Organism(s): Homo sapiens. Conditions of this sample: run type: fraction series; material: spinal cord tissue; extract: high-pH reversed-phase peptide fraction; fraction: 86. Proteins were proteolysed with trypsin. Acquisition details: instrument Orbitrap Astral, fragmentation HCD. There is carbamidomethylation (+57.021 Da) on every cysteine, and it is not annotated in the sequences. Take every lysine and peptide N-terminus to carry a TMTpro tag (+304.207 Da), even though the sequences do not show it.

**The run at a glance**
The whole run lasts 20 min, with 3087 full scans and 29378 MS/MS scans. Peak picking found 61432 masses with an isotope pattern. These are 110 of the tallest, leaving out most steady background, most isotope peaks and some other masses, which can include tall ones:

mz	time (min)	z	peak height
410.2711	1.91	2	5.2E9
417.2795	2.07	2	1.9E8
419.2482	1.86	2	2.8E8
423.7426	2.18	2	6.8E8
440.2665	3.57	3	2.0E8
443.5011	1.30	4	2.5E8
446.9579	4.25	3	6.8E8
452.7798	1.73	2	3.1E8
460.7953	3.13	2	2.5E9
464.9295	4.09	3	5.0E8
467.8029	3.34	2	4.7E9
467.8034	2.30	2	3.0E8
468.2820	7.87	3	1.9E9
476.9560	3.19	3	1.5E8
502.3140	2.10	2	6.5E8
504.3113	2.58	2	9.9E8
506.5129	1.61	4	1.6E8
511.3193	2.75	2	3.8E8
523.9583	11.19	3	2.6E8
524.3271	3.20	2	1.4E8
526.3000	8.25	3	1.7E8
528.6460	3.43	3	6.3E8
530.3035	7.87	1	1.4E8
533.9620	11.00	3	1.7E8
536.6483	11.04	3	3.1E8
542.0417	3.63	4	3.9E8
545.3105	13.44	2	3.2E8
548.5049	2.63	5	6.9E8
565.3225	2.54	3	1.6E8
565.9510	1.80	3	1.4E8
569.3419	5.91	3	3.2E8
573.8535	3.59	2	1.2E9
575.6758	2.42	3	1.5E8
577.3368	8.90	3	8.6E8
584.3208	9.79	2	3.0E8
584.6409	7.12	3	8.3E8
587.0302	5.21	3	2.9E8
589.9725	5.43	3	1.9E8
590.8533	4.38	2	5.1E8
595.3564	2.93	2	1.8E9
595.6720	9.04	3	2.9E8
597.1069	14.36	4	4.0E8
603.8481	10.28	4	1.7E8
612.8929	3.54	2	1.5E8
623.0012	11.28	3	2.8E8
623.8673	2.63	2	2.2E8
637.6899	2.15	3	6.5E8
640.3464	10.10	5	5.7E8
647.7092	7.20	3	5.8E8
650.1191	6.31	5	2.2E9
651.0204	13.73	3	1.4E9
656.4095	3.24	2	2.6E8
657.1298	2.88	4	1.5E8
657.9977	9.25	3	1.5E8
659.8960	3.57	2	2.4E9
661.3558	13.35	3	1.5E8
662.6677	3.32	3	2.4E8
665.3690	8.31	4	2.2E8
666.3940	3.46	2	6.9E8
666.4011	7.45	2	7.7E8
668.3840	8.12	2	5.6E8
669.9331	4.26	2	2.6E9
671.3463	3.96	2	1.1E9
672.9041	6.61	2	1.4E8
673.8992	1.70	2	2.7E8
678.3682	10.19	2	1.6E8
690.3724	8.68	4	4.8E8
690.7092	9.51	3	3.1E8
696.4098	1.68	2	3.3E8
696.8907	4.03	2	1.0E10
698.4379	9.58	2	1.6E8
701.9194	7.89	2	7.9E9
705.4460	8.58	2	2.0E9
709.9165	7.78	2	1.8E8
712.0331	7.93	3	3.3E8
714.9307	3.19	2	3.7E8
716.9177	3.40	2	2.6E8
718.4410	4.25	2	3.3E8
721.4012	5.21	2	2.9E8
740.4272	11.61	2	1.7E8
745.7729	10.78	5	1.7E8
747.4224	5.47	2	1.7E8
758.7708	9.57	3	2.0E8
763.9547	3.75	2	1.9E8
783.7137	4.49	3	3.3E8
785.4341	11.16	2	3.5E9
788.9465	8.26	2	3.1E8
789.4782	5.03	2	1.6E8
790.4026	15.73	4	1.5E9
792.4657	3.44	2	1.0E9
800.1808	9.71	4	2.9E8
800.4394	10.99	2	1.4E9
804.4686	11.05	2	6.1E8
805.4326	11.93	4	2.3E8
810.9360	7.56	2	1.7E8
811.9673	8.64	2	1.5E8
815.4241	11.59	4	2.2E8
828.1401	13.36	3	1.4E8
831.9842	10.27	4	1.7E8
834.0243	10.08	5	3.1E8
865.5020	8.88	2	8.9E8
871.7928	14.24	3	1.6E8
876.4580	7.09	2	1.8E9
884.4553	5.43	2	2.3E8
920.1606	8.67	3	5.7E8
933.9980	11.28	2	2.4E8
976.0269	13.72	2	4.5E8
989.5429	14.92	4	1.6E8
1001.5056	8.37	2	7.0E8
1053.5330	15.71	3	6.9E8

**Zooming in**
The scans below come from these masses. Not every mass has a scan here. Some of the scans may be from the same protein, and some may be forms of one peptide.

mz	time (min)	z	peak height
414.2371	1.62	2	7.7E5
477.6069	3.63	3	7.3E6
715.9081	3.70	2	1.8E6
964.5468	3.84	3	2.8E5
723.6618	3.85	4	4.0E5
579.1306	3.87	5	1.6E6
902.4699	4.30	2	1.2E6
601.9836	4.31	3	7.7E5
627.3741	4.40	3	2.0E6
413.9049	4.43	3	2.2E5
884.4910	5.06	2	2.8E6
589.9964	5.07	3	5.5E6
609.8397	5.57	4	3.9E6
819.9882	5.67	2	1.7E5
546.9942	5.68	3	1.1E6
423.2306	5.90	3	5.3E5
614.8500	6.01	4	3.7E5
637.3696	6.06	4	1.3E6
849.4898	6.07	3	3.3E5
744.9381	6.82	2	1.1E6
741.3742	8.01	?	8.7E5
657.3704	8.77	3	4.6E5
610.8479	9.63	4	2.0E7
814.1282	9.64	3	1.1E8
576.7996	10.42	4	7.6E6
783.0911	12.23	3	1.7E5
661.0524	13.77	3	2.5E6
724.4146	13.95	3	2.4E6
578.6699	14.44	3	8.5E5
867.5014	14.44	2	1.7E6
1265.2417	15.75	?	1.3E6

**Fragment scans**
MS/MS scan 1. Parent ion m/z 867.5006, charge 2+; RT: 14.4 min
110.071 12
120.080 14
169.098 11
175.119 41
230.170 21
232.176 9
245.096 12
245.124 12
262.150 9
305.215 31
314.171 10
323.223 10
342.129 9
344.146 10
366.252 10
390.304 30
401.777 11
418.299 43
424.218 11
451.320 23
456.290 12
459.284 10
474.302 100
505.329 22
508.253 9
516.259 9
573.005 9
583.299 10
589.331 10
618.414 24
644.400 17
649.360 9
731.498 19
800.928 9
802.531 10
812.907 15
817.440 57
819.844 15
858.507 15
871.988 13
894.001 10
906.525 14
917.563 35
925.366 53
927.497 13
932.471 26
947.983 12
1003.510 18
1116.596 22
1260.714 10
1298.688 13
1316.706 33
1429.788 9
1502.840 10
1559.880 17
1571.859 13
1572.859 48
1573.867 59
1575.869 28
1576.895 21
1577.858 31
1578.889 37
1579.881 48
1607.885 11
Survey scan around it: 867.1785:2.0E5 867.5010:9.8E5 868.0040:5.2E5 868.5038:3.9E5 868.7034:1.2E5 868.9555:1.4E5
Assignments:
ion	m/z
y1	175.12
y2-NH3	245.12
y2	262.15
tag ion	305.22
VDV internal	314.17
DEV internal	344.15
a1	390.30
b1	418.30
y4-H2O	456.29
y4	474.30
b2	505.33
y5	589.33
b3	618.41
b4	731.50
b5	802.53
y7	817.44
p-H2O++	858.51
b6	917.56
y8	932.47
y9	1003.51
y10	1116.60
b9	1260.71
y12-H2O	1298.69
y12	1316.71
b12	1559.88
Ranked matches:
1. LSLLADEVDVLSR, almost certain
From: Myotubularin-related protein 10 (MTMR10, Q9NXD2)

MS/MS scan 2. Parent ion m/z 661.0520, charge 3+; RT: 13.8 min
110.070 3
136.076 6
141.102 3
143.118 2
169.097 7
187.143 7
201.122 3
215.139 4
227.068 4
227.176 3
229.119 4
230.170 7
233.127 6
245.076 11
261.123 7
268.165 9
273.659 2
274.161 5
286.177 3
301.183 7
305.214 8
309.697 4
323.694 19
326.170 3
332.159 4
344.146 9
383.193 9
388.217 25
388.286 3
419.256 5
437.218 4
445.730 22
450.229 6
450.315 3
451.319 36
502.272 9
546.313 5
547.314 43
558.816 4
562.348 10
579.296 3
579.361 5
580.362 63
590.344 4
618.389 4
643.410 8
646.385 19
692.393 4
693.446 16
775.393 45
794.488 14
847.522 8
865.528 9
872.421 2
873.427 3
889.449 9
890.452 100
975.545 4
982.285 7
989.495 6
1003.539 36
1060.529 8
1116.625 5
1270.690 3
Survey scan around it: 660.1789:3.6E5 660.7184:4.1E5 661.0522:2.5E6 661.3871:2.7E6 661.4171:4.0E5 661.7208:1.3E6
Assignments:
ion	m/z
TL-CO internal	187.14
VE-CO internal	201.12
TL internal	215.14
ED-H2O internal	227.07
LL internal	227.18
VE internal	229.12
ED internal	245.08
LAT-H2O internal	268.17
LAT internal	286.18
tag ion	305.21
VED internal	344.15
b1	419.26
y1	451.32
b2	547.31
y2-H2O	562.35
y2	580.36
a3	618.39
b3	646.39
y3	693.45
y4	794.49
y5-H2O	847.52
y5	865.53
b5-NH3	873.43
b5	890.45
a6	975.55
b6	1003.54
b7	1116.63
b9-H2O	1270.69
Ranked matches:
1. NQVEDLLATLEK, almost certain
From: Nicastrin (NCSTN, Q92542)

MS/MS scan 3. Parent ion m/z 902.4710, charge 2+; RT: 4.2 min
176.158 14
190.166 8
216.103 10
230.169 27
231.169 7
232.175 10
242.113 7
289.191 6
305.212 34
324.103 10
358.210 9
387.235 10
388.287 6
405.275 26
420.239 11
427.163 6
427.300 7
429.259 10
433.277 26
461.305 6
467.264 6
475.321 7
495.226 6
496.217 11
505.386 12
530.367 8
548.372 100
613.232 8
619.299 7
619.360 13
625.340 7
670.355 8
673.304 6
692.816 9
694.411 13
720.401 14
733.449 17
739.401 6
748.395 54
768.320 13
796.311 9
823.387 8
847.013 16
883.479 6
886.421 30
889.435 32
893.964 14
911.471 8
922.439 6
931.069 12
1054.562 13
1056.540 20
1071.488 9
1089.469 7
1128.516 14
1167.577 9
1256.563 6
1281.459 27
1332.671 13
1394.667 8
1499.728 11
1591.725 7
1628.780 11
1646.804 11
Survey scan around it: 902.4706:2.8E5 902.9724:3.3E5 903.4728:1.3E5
Assignments:
ion	m/z
tag ion	305.21
a1	405.28
b1	433.28
y2	548.37
b2	619.36
a3	720.40
y4	733.45
b3	748.40
p-NH3++	893.96
b4	911.47
y6	1056.54
b5	1071.49
b6	1128.52
y7-H2O	1167.58
b7	1256.56
Ranked matches:
1. QWEYCGQPK, almost certain
From: Peptidyl-tRNA hydrolase 2, mitochondrial (PTRH2, Q9Y3E5)

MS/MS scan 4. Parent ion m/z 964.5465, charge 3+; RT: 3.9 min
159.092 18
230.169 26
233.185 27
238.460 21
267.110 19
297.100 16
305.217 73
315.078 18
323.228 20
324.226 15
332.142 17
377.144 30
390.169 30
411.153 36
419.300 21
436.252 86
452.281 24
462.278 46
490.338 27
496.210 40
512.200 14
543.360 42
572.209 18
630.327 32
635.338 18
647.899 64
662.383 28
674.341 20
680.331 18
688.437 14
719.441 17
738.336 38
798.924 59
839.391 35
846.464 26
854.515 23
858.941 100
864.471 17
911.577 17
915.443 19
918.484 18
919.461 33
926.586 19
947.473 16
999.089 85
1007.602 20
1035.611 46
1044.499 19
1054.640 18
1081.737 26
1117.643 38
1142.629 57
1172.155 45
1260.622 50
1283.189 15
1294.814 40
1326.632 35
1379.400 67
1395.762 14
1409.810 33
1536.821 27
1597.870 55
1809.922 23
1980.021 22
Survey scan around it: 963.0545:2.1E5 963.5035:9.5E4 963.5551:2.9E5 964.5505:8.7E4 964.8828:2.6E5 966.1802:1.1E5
Assignments:
ion	m/z
tag ion	305.22
b1	436.25
y6++	647.90
y13++	1172.16
y6	1294.81
y7	1409.81
b9	1597.87
b11	1809.92
Ranked matches:
1. MLGGEEEKDPDAQKK, highly likely
From: Complexin-2 (CPLX2, Q6PUV4)

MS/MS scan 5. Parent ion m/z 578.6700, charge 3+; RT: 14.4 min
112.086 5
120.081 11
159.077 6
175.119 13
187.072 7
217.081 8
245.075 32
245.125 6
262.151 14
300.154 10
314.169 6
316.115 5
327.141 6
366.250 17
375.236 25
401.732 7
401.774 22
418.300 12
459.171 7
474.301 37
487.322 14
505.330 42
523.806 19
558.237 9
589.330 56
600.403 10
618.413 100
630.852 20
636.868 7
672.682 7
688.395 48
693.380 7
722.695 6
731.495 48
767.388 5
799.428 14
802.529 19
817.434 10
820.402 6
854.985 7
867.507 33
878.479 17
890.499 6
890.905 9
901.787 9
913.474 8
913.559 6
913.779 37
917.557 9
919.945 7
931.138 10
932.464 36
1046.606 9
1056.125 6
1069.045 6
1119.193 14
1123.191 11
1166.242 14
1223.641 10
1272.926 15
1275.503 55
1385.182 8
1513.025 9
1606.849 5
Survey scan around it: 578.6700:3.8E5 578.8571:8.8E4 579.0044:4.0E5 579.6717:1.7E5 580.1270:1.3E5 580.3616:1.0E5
Same neutral mass as scan 1, at another charge and at about the same time. Recurring here: that scan's b5, b6, y1, y2, y4, y5, y7 and y8.
Assignments:
ion	m/z
immonium R-NH3	112.09
AD-CO internal	159.08
y1	175.12
AD internal	187.07
DE-CO internal	217.08
DE internal	245.08
y2-NH3	245.13
y2	262.15
LAD internal	300.15
VDV internal	314.17
ADE internal	316.12
y3	375.24
b1	418.30
DEVD internal	459.17
y4	474.30
b2-H2O	487.32
b2	505.33
y5	589.33
b3-H2O	600.40
b3	618.41
y6	688.40
b4	731.50
y7-H2O	799.43
b5	802.53
y7	817.43
b6	917.56
y8	932.46
b7	1046.61
Ranked matches:
1. LSLLADEVDVLSR, almost certain
From: Myotubularin-related protein 10 (MTMR10, Q9NXD2)

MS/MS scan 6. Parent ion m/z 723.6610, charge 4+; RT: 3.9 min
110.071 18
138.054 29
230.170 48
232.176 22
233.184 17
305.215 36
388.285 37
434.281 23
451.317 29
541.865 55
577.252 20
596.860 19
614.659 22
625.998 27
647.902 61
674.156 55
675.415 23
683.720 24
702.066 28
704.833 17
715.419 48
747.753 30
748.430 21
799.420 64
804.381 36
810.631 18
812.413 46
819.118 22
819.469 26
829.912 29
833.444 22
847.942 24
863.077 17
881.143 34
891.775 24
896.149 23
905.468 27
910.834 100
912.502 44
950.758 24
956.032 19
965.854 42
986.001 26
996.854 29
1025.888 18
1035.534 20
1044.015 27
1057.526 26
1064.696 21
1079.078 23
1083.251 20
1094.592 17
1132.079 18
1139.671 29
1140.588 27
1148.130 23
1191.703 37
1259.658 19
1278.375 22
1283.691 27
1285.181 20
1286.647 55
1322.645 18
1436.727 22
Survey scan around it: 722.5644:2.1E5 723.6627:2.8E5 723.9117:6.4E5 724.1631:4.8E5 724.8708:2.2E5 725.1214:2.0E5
Assignments:
ion	m/z
tag ion	305.22
y1	451.32
y4++	541.87
y6++	647.90
b9++	799.42
y14+++	819.47
b10++	847.94
b11++	905.47
Ranked matches:
1. MLGGEEEKDPDAQKK, highly likely
From: Complexin-2 (CPLX2, Q6PUV4)

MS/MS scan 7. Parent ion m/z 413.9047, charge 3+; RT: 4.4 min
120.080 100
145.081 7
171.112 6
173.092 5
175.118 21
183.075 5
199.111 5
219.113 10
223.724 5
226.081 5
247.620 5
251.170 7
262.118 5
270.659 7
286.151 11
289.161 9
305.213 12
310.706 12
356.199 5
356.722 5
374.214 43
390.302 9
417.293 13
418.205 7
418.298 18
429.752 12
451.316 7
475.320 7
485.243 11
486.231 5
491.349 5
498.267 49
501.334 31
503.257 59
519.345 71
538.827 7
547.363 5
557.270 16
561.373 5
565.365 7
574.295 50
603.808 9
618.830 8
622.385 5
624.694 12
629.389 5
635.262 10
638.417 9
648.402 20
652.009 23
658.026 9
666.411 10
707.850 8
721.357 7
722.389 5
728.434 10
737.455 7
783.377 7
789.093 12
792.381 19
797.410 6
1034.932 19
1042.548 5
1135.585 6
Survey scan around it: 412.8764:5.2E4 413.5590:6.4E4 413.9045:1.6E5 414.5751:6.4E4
Assignments:
ion	m/z
immonium F	120.08
y1	175.12
FA internal	219.11
y2-NH3	286.15
tag ion	305.21
y3	374.21
a1	390.30
b1	418.30
y4-H2O	485.24
y4-NH3	486.23
a2	491.35
b2-H2O	501.33
y4	503.26
b2	519.35
y5-NH3	557.27
y5	574.30
a3	638.42
b3-H2O	648.40
b3	666.41
y6	721.36
b4	737.46
Ranked matches:
1. LTFAEAQR, almost certain
From: Hyaluronan and proteoglycan link protein 4 (HAPLN4, Q86UW8)

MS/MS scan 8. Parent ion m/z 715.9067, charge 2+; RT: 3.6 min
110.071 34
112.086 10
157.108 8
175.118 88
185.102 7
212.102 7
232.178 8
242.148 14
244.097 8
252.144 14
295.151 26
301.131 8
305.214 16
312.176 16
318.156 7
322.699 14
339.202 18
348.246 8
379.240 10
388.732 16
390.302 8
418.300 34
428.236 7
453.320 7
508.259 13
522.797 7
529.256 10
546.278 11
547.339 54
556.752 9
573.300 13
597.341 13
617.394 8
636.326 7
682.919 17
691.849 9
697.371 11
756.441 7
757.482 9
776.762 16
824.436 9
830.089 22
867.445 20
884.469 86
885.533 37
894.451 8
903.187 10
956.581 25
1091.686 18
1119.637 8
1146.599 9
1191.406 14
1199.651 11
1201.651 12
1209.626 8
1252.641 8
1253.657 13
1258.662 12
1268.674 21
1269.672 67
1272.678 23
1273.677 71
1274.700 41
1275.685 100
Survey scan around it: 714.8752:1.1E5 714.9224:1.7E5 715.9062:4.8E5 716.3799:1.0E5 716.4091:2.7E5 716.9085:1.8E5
Assignments:
ion	m/z
immonium H	110.07
immonium R-NH3	112.09
y1-H2O	157.11
y1	175.12
y2-NH3	295.15
tag ion	305.21
y2	312.18
PLQ internal	339.20
a1	390.30
b1	418.30
y4-NH3	529.26
y4	546.28
b2	547.34
PLQAY internal	573.30
b4	757.48
y7-NH3	867.45
y7	884.47
b5	885.53
b6	956.58
b7	1119.64
Ranked matches:
1. LEPLQAYHR, almost certain
From: GDP-fucose protein O-fucosyltransferase 1 (POFUT1, Q9H488)

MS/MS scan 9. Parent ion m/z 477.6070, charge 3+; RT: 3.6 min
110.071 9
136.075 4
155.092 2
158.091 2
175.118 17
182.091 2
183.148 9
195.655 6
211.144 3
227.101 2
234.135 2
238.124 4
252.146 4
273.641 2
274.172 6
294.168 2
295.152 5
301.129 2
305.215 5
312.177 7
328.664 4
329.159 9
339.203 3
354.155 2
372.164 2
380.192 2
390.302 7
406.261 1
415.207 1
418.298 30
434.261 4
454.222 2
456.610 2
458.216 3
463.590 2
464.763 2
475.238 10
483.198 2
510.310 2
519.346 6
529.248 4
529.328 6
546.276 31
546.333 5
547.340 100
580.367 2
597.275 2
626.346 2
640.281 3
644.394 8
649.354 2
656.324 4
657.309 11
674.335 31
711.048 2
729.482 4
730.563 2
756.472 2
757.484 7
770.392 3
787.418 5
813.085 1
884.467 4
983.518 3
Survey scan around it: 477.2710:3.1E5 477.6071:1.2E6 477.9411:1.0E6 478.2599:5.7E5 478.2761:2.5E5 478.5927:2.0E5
The same neutral mass as scan 8, at another charge and at about the same time. Recurring here: that scan's b1, b2, b4, y1, y2, y4 and y7.
Assignments:
ion	m/z
immonium H	110.07
immonium Y	136.08
y1-NH3	158.09
y1	175.12
PL-CO internal	183.15
PL internal	211.14
EP internal	227.10
y3++	238.12
y4++	273.64
y2-H2O	294.17
y2-NH3	295.15
YH internal	301.13
tag ion	305.22
y2	312.18
y5-NH3++	329.16
PLQ internal	339.20
AYH internal	372.16
a1	390.30
b1	418.30
y3-NH3	458.22
y3	475.24
a2	519.35
y4-NH3	529.25
b2-H2O	529.33
y4	546.28
b2	547.34
b3	644.39
y5-NH3	657.31
y5	674.34
a4	729.48
b4	757.48
y6-NH3	770.39
y6	787.42
y7	884.47
Ranked matches:
1. LEPLQAYHR, almost certain
From: GDP-fucose protein O-fucosyltransferase 1 (POFUT1, Q9H488)

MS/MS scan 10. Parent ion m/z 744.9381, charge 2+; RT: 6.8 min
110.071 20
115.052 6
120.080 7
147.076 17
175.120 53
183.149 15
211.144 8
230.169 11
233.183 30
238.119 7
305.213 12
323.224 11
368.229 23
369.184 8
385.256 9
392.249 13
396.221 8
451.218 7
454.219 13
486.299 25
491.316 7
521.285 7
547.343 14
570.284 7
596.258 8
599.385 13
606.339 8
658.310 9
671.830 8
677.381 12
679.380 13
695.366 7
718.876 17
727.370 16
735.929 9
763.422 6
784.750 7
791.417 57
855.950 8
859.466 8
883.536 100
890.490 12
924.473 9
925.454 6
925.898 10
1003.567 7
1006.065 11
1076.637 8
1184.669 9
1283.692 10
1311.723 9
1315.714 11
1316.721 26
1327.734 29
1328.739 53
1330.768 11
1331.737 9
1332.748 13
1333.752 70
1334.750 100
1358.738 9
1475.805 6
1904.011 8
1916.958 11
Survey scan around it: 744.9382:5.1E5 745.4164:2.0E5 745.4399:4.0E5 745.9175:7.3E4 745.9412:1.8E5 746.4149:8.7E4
Assignments:
ion	m/z
y1	175.12
tag ion	305.21
y3-NH3	368.23
y3	385.26
b1	392.25
y4	486.30
b2	491.32
y5	599.39
b3	606.34
b4	677.38
p-H2O++	735.93
a5	763.42
b5	791.42
y8	883.54
b6	890.49
b7	1003.57
b9-NH3	1184.67
Ranked matches:
1. SVDANVLTPIR, almost certain
From: Podocan (PODN, Q7Z5L7)

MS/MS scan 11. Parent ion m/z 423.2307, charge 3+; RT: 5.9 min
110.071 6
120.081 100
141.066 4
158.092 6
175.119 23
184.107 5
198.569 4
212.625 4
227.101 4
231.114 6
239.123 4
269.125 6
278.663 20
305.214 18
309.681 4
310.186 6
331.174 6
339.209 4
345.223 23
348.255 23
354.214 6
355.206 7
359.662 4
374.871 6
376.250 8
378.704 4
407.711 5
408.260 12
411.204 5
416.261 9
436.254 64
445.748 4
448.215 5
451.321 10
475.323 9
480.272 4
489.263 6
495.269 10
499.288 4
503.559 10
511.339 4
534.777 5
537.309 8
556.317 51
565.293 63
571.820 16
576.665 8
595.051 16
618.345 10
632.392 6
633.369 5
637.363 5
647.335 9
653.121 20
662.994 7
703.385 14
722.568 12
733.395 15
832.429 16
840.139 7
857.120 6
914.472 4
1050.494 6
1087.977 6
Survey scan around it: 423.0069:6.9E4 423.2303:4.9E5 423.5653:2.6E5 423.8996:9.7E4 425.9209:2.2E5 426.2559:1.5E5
Assignments:
ion	m/z
immonium F	120.08
GT[Dehydrated] internal	141.07
y1-NH3	158.09
y1	175.12
GT[Dehydrated]AG internal	269.13
y6++	278.66
tag ion	305.21
y3	345.22
y8-H2O++	407.71
a1	408.26
y4	416.26
b1	436.25
y6	556.32
b2	565.29
y7	703.39
y8	832.43
Ranked matches:
1. MEFGT[Dehydrated]AGLR, highly likely
From: Phosphopentomutase (PGM2, Q96G03)

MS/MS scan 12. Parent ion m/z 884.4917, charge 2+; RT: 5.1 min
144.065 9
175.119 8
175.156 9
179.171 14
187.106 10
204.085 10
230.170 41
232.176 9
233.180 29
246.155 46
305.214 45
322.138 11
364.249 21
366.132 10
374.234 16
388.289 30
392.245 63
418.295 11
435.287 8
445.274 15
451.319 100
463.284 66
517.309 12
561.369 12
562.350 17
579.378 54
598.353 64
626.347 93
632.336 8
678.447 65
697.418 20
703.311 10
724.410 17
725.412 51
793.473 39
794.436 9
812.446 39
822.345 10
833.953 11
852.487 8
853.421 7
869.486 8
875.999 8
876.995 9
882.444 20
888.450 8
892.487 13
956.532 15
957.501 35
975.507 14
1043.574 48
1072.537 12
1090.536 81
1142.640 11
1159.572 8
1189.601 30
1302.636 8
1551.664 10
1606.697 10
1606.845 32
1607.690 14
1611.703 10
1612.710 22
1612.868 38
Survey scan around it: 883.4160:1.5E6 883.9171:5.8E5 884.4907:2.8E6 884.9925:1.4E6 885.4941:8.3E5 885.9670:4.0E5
Assignments:
ion	m/z
VS internal	187.11
tag ion	305.21
a1	364.25
b1	392.25
a2	435.29
b2-H2O	445.27
y1	451.32
b2	463.28
y2-H2O	561.37
y2-NH3	562.35
y2	579.38
a3	598.35
b3	626.35
y3	678.45
a4	697.42
b4	725.41
y4	793.47
b5-H2O	794.44
b5	812.45
y5	956.53
b6-H2O	957.50
b6	975.51
y6	1043.57
b7-H2O	1072.54
b7	1090.54
y7	1142.64
b8	1189.60
Ranked matches:
1. SAYVSYDVQK, almost certain
From: Transmembrane protein 106B (TMEM106B, Q9NUM4)

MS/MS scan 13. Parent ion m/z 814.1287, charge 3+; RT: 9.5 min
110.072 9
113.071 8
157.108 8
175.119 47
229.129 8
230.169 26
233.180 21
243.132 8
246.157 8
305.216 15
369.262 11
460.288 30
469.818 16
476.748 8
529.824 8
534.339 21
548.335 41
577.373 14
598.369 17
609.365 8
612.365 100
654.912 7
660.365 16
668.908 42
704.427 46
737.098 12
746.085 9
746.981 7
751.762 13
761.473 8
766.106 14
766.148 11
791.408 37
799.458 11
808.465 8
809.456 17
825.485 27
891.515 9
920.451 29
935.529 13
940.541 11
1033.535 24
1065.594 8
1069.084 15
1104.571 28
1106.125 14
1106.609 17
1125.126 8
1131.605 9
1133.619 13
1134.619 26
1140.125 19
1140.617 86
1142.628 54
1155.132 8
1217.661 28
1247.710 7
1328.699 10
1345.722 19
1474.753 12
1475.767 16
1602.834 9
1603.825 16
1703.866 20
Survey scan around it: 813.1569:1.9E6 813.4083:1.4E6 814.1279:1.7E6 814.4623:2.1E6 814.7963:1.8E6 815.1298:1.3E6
Assignments:
ion	m/z
y1-H2O	157.11
y1	175.12
y2-NH3	229.13
LE internal	243.13
y2	246.16
tag ion	305.22
b1++	369.26
y4	460.29
b4++	548.34
b5++	612.37
y6	660.37
b6++	668.91
b7++	704.43
y7	791.41
b9++	825.49
y8	920.45
y9	1033.54
y10	1104.57
b15-NH3++	1125.13
y11	1217.66
y12-NH3	1328.70
y12	1345.72
y13	1474.75
y13 13C	1475.77
y15	1703.87
Ranked matches:
1. KTQEQLALEMAELTAR, almost certain
From: Moesin (MSN, P26038)

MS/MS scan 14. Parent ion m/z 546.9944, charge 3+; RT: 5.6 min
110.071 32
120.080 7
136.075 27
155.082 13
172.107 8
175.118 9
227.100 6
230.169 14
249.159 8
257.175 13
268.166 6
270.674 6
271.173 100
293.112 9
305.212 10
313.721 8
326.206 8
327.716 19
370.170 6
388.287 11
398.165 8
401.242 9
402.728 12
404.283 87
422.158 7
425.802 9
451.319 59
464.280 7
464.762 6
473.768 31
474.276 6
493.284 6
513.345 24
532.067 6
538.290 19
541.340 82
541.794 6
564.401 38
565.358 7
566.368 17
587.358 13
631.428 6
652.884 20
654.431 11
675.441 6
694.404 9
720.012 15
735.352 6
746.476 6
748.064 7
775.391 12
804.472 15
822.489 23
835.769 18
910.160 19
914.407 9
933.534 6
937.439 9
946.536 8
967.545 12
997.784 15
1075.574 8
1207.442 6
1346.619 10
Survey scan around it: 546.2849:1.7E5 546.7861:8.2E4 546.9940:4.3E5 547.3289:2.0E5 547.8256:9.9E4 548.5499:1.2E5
Assignments:
ion	m/z
immonium H	110.07
immonium Y	136.08
b2++	271.17
YE internal	293.11
tag ion	305.21
b3++	327.72
b1	404.28
YEE internal	422.16
y1	451.32
b5-H2O++	464.76
b5++	473.77
y5++	493.28
a2	513.35
b6++	538.29
b2	541.34
y2	564.40
b3	654.43
y3-H2O	675.44
y4-H2O	804.47
y4	822.49
b5	946.54
y5-H2O	967.55
b6	1075.57
Ranked matches:
1. VHIYEELK, almost certain
From: TOM1-like protein 2 (TOM1L2, Q6ZVM7)

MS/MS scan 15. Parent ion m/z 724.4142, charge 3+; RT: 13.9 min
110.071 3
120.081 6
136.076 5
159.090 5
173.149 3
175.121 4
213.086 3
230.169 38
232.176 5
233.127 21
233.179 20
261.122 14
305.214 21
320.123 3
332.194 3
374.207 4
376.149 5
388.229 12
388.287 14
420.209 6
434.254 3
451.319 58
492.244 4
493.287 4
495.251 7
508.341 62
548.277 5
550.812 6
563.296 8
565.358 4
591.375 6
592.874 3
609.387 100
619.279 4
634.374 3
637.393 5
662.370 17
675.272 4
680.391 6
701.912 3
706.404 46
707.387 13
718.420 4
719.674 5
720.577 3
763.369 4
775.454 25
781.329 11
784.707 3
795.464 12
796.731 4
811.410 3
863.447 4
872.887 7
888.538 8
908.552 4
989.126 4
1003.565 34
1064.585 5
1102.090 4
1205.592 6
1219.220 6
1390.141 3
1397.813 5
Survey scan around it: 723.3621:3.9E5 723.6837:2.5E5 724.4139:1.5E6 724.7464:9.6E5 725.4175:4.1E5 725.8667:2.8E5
Assignments:
ion	m/z
immonium Y	136.08
immonium W	159.09
tag ion	305.21
PYI internal	374.21
DPY internal	376.15
b1	434.25
y1	451.32
b2	563.30
a3	634.37
y2	637.39
b3	662.37
p-H2O+++	718.42
b4	775.45
y4	795.46
b5	888.54
y5	908.55
b6	1003.57
Ranked matches:
1. EEVLLDPYIASWK, almost certain
From: Ceramide-1-phosphate transfer protein (CPTP, Q5TA50)

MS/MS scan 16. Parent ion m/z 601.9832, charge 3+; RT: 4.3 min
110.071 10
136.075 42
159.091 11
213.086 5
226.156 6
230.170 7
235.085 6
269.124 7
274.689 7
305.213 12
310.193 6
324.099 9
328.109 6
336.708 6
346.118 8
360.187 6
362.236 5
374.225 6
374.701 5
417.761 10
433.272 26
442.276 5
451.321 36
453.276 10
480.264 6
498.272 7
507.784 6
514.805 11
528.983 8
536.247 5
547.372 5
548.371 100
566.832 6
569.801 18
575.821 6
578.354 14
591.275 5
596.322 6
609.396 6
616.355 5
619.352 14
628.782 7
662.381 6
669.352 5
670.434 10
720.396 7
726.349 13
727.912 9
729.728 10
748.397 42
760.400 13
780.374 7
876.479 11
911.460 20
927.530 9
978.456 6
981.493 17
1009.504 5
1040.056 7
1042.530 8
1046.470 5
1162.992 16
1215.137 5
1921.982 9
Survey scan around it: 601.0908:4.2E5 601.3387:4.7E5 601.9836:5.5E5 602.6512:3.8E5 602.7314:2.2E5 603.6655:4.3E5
The same neutral mass as scan 3, at another charge and at about the same time. The peaks in common include scan 3's b1, b2, b3, b4 and y2.
Assignments:
ion	m/z
immonium Y	136.08
immonium W	159.09
y2++	274.69
tag ion	305.21
YC internal	324.10
CGQ internal	346.12
b1	433.27
y1	451.32
y2	548.37
b2	619.35
a3	720.40
b3	748.40
b4	911.46
Ranked matches:
1. QWEYCGQPK, almost certain
From: Peptidyl-tRNA hydrolase 2, mitochondrial (PTRH2, Q9Y3E5)

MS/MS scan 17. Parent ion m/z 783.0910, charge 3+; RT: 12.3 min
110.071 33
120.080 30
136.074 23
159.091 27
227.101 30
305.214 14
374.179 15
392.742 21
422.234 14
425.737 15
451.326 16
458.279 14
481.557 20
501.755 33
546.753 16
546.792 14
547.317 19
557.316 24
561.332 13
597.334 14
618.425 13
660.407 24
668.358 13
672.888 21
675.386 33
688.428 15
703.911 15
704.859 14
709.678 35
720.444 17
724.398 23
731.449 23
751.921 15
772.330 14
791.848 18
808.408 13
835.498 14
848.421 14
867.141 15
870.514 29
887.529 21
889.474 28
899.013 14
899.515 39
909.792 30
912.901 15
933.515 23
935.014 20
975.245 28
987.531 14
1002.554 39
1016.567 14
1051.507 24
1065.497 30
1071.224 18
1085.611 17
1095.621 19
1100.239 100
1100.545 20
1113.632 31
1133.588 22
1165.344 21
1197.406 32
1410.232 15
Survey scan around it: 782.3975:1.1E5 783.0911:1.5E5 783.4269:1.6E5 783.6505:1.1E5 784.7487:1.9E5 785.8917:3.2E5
Assignments:
ion	m/z
tag ion	305.21
b2	547.32
y11++	557.32
y5	561.33
b3	660.41
y7	731.45
y9-NH3	870.51
y9	887.53
b5	889.47
b6	1002.55
y10	1016.57
y11-H2O	1095.62
y11	1113.63
b7	1133.59
Ranked matches:
1. QNIDNLMTPEGVGLTTALR, almost certain
From: Protein virilizer homolog (VIRMA, Q69YN4)

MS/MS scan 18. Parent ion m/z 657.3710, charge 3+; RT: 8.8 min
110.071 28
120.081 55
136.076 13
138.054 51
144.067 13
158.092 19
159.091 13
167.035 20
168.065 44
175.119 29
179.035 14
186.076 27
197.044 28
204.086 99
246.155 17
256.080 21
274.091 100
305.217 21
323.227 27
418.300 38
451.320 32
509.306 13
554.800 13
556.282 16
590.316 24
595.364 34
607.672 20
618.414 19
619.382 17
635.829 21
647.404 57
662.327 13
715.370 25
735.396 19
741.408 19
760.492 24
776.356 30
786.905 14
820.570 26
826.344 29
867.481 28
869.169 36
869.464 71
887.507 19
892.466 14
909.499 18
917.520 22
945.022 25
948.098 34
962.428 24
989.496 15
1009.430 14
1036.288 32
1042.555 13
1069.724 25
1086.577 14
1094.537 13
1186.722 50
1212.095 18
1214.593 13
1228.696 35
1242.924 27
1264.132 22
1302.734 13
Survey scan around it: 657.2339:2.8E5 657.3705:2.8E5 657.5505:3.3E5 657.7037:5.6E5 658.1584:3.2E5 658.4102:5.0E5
Assignments:
ion	m/z
immonium H	110.07
y1-NH3	158.09
y1	175.12
y2	246.16
tag ion	305.22
b1	418.30
y10++	556.28
y5	595.36
b3	647.40
b4	760.49
y8-NH3	892.47
y8	909.50
y10-NH3	1094.54
Ranked matches:
1. ITQLVSDQAN[Deamidated]HVLAR, almost certain
From: Kinesin-like protein KIF21A (KIF21A, Q7Z4S6)

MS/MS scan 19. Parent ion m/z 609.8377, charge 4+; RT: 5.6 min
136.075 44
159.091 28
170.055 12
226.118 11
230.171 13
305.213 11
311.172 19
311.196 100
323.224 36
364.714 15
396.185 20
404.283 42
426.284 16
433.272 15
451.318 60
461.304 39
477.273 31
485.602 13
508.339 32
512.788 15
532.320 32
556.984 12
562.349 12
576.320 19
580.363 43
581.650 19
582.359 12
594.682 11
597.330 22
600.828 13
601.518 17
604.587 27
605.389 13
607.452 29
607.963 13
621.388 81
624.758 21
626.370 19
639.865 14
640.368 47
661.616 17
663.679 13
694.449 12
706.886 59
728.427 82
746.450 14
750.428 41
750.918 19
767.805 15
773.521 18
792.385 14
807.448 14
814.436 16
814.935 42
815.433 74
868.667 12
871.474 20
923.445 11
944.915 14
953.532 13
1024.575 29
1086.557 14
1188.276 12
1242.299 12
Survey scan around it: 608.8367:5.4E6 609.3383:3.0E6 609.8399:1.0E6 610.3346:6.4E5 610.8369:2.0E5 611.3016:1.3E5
Assignments:
ion	m/z
GPA internal	226.12
tag ion	305.21
y3++	311.20
P[Oxidation]GPAG internal	396.19
b1	404.28
y1	451.32
b2	461.30
y2	508.34
y3	621.39
y12++	706.89
b5	728.43
y4	750.43
y5	807.45
b8	953.53
b9	1024.58
Ranked matches:
1. VGPP[Oxidation]GPAGAP[Oxidation]GPAGPLGEP[Oxidation]GK, about even
From: Collagen alpha-2(V) chain (COL5A2, P05997), if the peptide is right

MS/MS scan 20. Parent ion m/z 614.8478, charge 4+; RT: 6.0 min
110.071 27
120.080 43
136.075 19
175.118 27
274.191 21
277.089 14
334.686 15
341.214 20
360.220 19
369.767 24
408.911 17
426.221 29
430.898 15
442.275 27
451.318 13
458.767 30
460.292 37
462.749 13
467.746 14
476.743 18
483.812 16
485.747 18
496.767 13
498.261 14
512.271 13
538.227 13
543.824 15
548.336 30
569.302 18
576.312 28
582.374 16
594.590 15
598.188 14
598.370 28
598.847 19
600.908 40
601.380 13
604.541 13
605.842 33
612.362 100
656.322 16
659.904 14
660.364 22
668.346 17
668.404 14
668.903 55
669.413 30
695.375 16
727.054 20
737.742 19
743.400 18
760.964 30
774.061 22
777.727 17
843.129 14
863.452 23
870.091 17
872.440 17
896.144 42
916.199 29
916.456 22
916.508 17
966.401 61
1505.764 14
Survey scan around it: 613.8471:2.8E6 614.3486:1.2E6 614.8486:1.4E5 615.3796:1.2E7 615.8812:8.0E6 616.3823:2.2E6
Against scan 13, the neutral mass is about 16.00 Da heavier. Shared peaks include that scan's b4++, b5++, b6++, y1 and y6.
Assignments:
ion	m/z
y1	175.12
y4-H2O	442.28
b3++	483.81
b4++	548.34
p-CH4SO++++	598.85
b5++	612.36
b6-H2O++	659.90
y6	660.36
b6++	668.90
y7-CH4SO	743.40
b8++	760.96
y8-CH4SO	872.44
Ranked matches:
1. KTQEQLALEM[Oxidation]AELTAR, almost certain
From: Moesin (MSN, P26038)

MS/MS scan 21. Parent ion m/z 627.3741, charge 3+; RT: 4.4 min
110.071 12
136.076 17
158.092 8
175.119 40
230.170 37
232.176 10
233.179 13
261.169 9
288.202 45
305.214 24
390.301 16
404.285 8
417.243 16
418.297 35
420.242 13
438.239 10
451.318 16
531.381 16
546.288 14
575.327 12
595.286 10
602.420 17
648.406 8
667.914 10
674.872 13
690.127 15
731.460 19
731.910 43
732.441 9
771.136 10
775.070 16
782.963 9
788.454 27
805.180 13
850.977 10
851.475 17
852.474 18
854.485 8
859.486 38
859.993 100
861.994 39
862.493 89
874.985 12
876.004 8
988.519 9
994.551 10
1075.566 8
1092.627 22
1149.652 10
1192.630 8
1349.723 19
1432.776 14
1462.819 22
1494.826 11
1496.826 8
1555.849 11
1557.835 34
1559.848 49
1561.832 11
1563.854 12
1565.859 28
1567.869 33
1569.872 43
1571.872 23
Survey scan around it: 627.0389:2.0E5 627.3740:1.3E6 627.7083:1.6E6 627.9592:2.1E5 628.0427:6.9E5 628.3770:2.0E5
Assignments:
ion	m/z
y1-NH3	158.09
y1	175.12
y2	288.20
tag ion	305.21
a1	390.30
y3	417.24
b1	418.30
b2	531.38
y4	546.29
y7++	575.33
b3	602.42
b7++	667.91
b4	731.46
y10++	731.91
b8++	732.44
b9-NH3++	788.45
y6	1092.63
y7	1149.65
y9	1349.72
y10	1462.82
Ranked matches:
1. LIAEGNKEELR, almost certain
From: Phosphopentomutase (PGM2, Q96G03)

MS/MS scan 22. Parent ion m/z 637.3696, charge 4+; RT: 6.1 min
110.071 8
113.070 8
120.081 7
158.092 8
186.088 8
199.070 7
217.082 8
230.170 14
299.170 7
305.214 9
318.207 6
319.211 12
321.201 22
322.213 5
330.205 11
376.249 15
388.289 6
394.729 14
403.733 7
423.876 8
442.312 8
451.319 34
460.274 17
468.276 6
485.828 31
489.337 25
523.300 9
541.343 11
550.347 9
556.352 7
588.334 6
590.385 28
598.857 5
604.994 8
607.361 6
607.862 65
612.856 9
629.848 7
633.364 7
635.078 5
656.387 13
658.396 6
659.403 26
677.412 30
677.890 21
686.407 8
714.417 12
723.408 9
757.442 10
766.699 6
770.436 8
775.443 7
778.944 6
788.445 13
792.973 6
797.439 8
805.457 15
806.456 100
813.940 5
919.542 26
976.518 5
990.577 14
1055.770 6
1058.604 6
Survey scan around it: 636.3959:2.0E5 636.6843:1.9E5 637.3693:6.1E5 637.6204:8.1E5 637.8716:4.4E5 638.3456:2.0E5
Assignments:
ion	m/z
AN-CO internal	158.09
AN internal	186.09
SE-H2O internal	199.07
SE internal	217.08
LAN internal	299.17
tag ion	305.21
b1	376.25
y2++	442.31
y1	451.32
y3++	485.83
b2	489.34
y4-H2O++	541.34
y4++	550.35
b3	590.39
y5-H2O++	598.86
y5++	607.86
b4-H2O	659.40
b4	677.41
y6-NH3++	677.89
y6++	686.41
y8-NH3++	770.44
y8++	778.94
b5-H2O	788.45
y9-H2O++	805.46
b5	806.46
b6	919.54
b7	990.58
Ranked matches:
1. ALTSELANAR[Deamidated]DESKK, highly likely
From: Moesin (MSN, P26038)

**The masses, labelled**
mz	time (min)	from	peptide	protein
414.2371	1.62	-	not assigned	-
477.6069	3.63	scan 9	LEPLQAYHR	POFUT1
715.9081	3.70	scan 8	LEPLQAYHR	POFUT1
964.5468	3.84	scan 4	MLGGEEEKDPDAQKK	CPLX2
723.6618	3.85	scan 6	MLGGEEEKDPDAQKK	CPLX2
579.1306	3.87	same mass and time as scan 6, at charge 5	MLGGEEEKDPDAQKK	CPLX2
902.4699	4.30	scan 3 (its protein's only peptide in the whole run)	QWEYCGQPK	PTRH2 (rests on one peptide)
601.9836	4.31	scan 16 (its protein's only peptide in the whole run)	QWEYCGQPK	PTRH2 (rests on one peptide)
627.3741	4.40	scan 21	LIAEGNKEELR	PGM2
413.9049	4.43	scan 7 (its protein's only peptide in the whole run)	LTFAEAQR	HAPLN4 (rests on one peptide)
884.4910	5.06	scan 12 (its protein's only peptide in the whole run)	SAYVSYDVQK	TMEM106B (rests on one peptide)
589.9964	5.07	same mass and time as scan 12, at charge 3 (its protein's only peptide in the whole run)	SAYVSYDVQK	TMEM106B (rests on one peptide)
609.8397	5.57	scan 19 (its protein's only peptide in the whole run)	VGPP[Oxidation]GPAGAP[Oxidation]GPAGPLGEP[Oxidation]GK (uncertain)	COL5A2, if the peptide is right (rests on one peptide)
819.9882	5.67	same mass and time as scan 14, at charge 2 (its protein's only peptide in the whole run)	VHIYEELK	TOM1L2 (rests on one peptide)
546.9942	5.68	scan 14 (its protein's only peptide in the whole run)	VHIYEELK	TOM1L2 (rests on one peptide)
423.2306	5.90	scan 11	MEFGT[Dehydrated]AGLR	PGM2
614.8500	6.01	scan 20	KTQEQLALEM[Oxidation]AELTAR	MSN
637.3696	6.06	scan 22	ALTSELANAR[Deamidated]DESKK	MSN
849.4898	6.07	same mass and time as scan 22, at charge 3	ALTSELANAR[Deamidated]DESKK	MSN
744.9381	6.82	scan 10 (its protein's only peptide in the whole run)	SVDANVLTPIR	PODN (rests on one peptide)
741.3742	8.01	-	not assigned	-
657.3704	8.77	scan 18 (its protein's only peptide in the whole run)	ITQLVSDQAN[Deamidated]HVLAR	KIF21A (rests on one peptide)
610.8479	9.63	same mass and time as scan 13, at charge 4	KTQEQLALEMAELTAR	MSN
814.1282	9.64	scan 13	KTQEQLALEMAELTAR	MSN
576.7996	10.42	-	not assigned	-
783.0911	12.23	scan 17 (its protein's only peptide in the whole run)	QNIDNLMTPEGVGLTTALR	VIRMA (rests on one peptide)
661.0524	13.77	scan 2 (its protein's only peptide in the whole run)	NQVEDLLATLEK	NCSTN (rests on one peptide)
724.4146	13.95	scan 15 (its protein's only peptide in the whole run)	EEVLLDPYIASWK	CPTP (rests on one peptide)
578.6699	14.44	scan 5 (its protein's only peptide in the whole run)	LSLLADEVDVLSR	MTMR10 (rests on one peptide)
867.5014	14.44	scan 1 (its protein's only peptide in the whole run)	LSLLADEVDVLSR	MTMR10 (rests on one peptide)
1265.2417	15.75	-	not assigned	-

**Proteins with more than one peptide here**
- Scans 11 and 21: 2 peptides of Phosphopentomutase (PGM2, Q96G03). These scans cover residues 38-48 and 55-63 of its 612 residues.
- Scans 13, 20 and 22: 2 peptides of Moesin (MSN, P26038). These scans cover residues 412-427 and 524-538 of its 577 residues.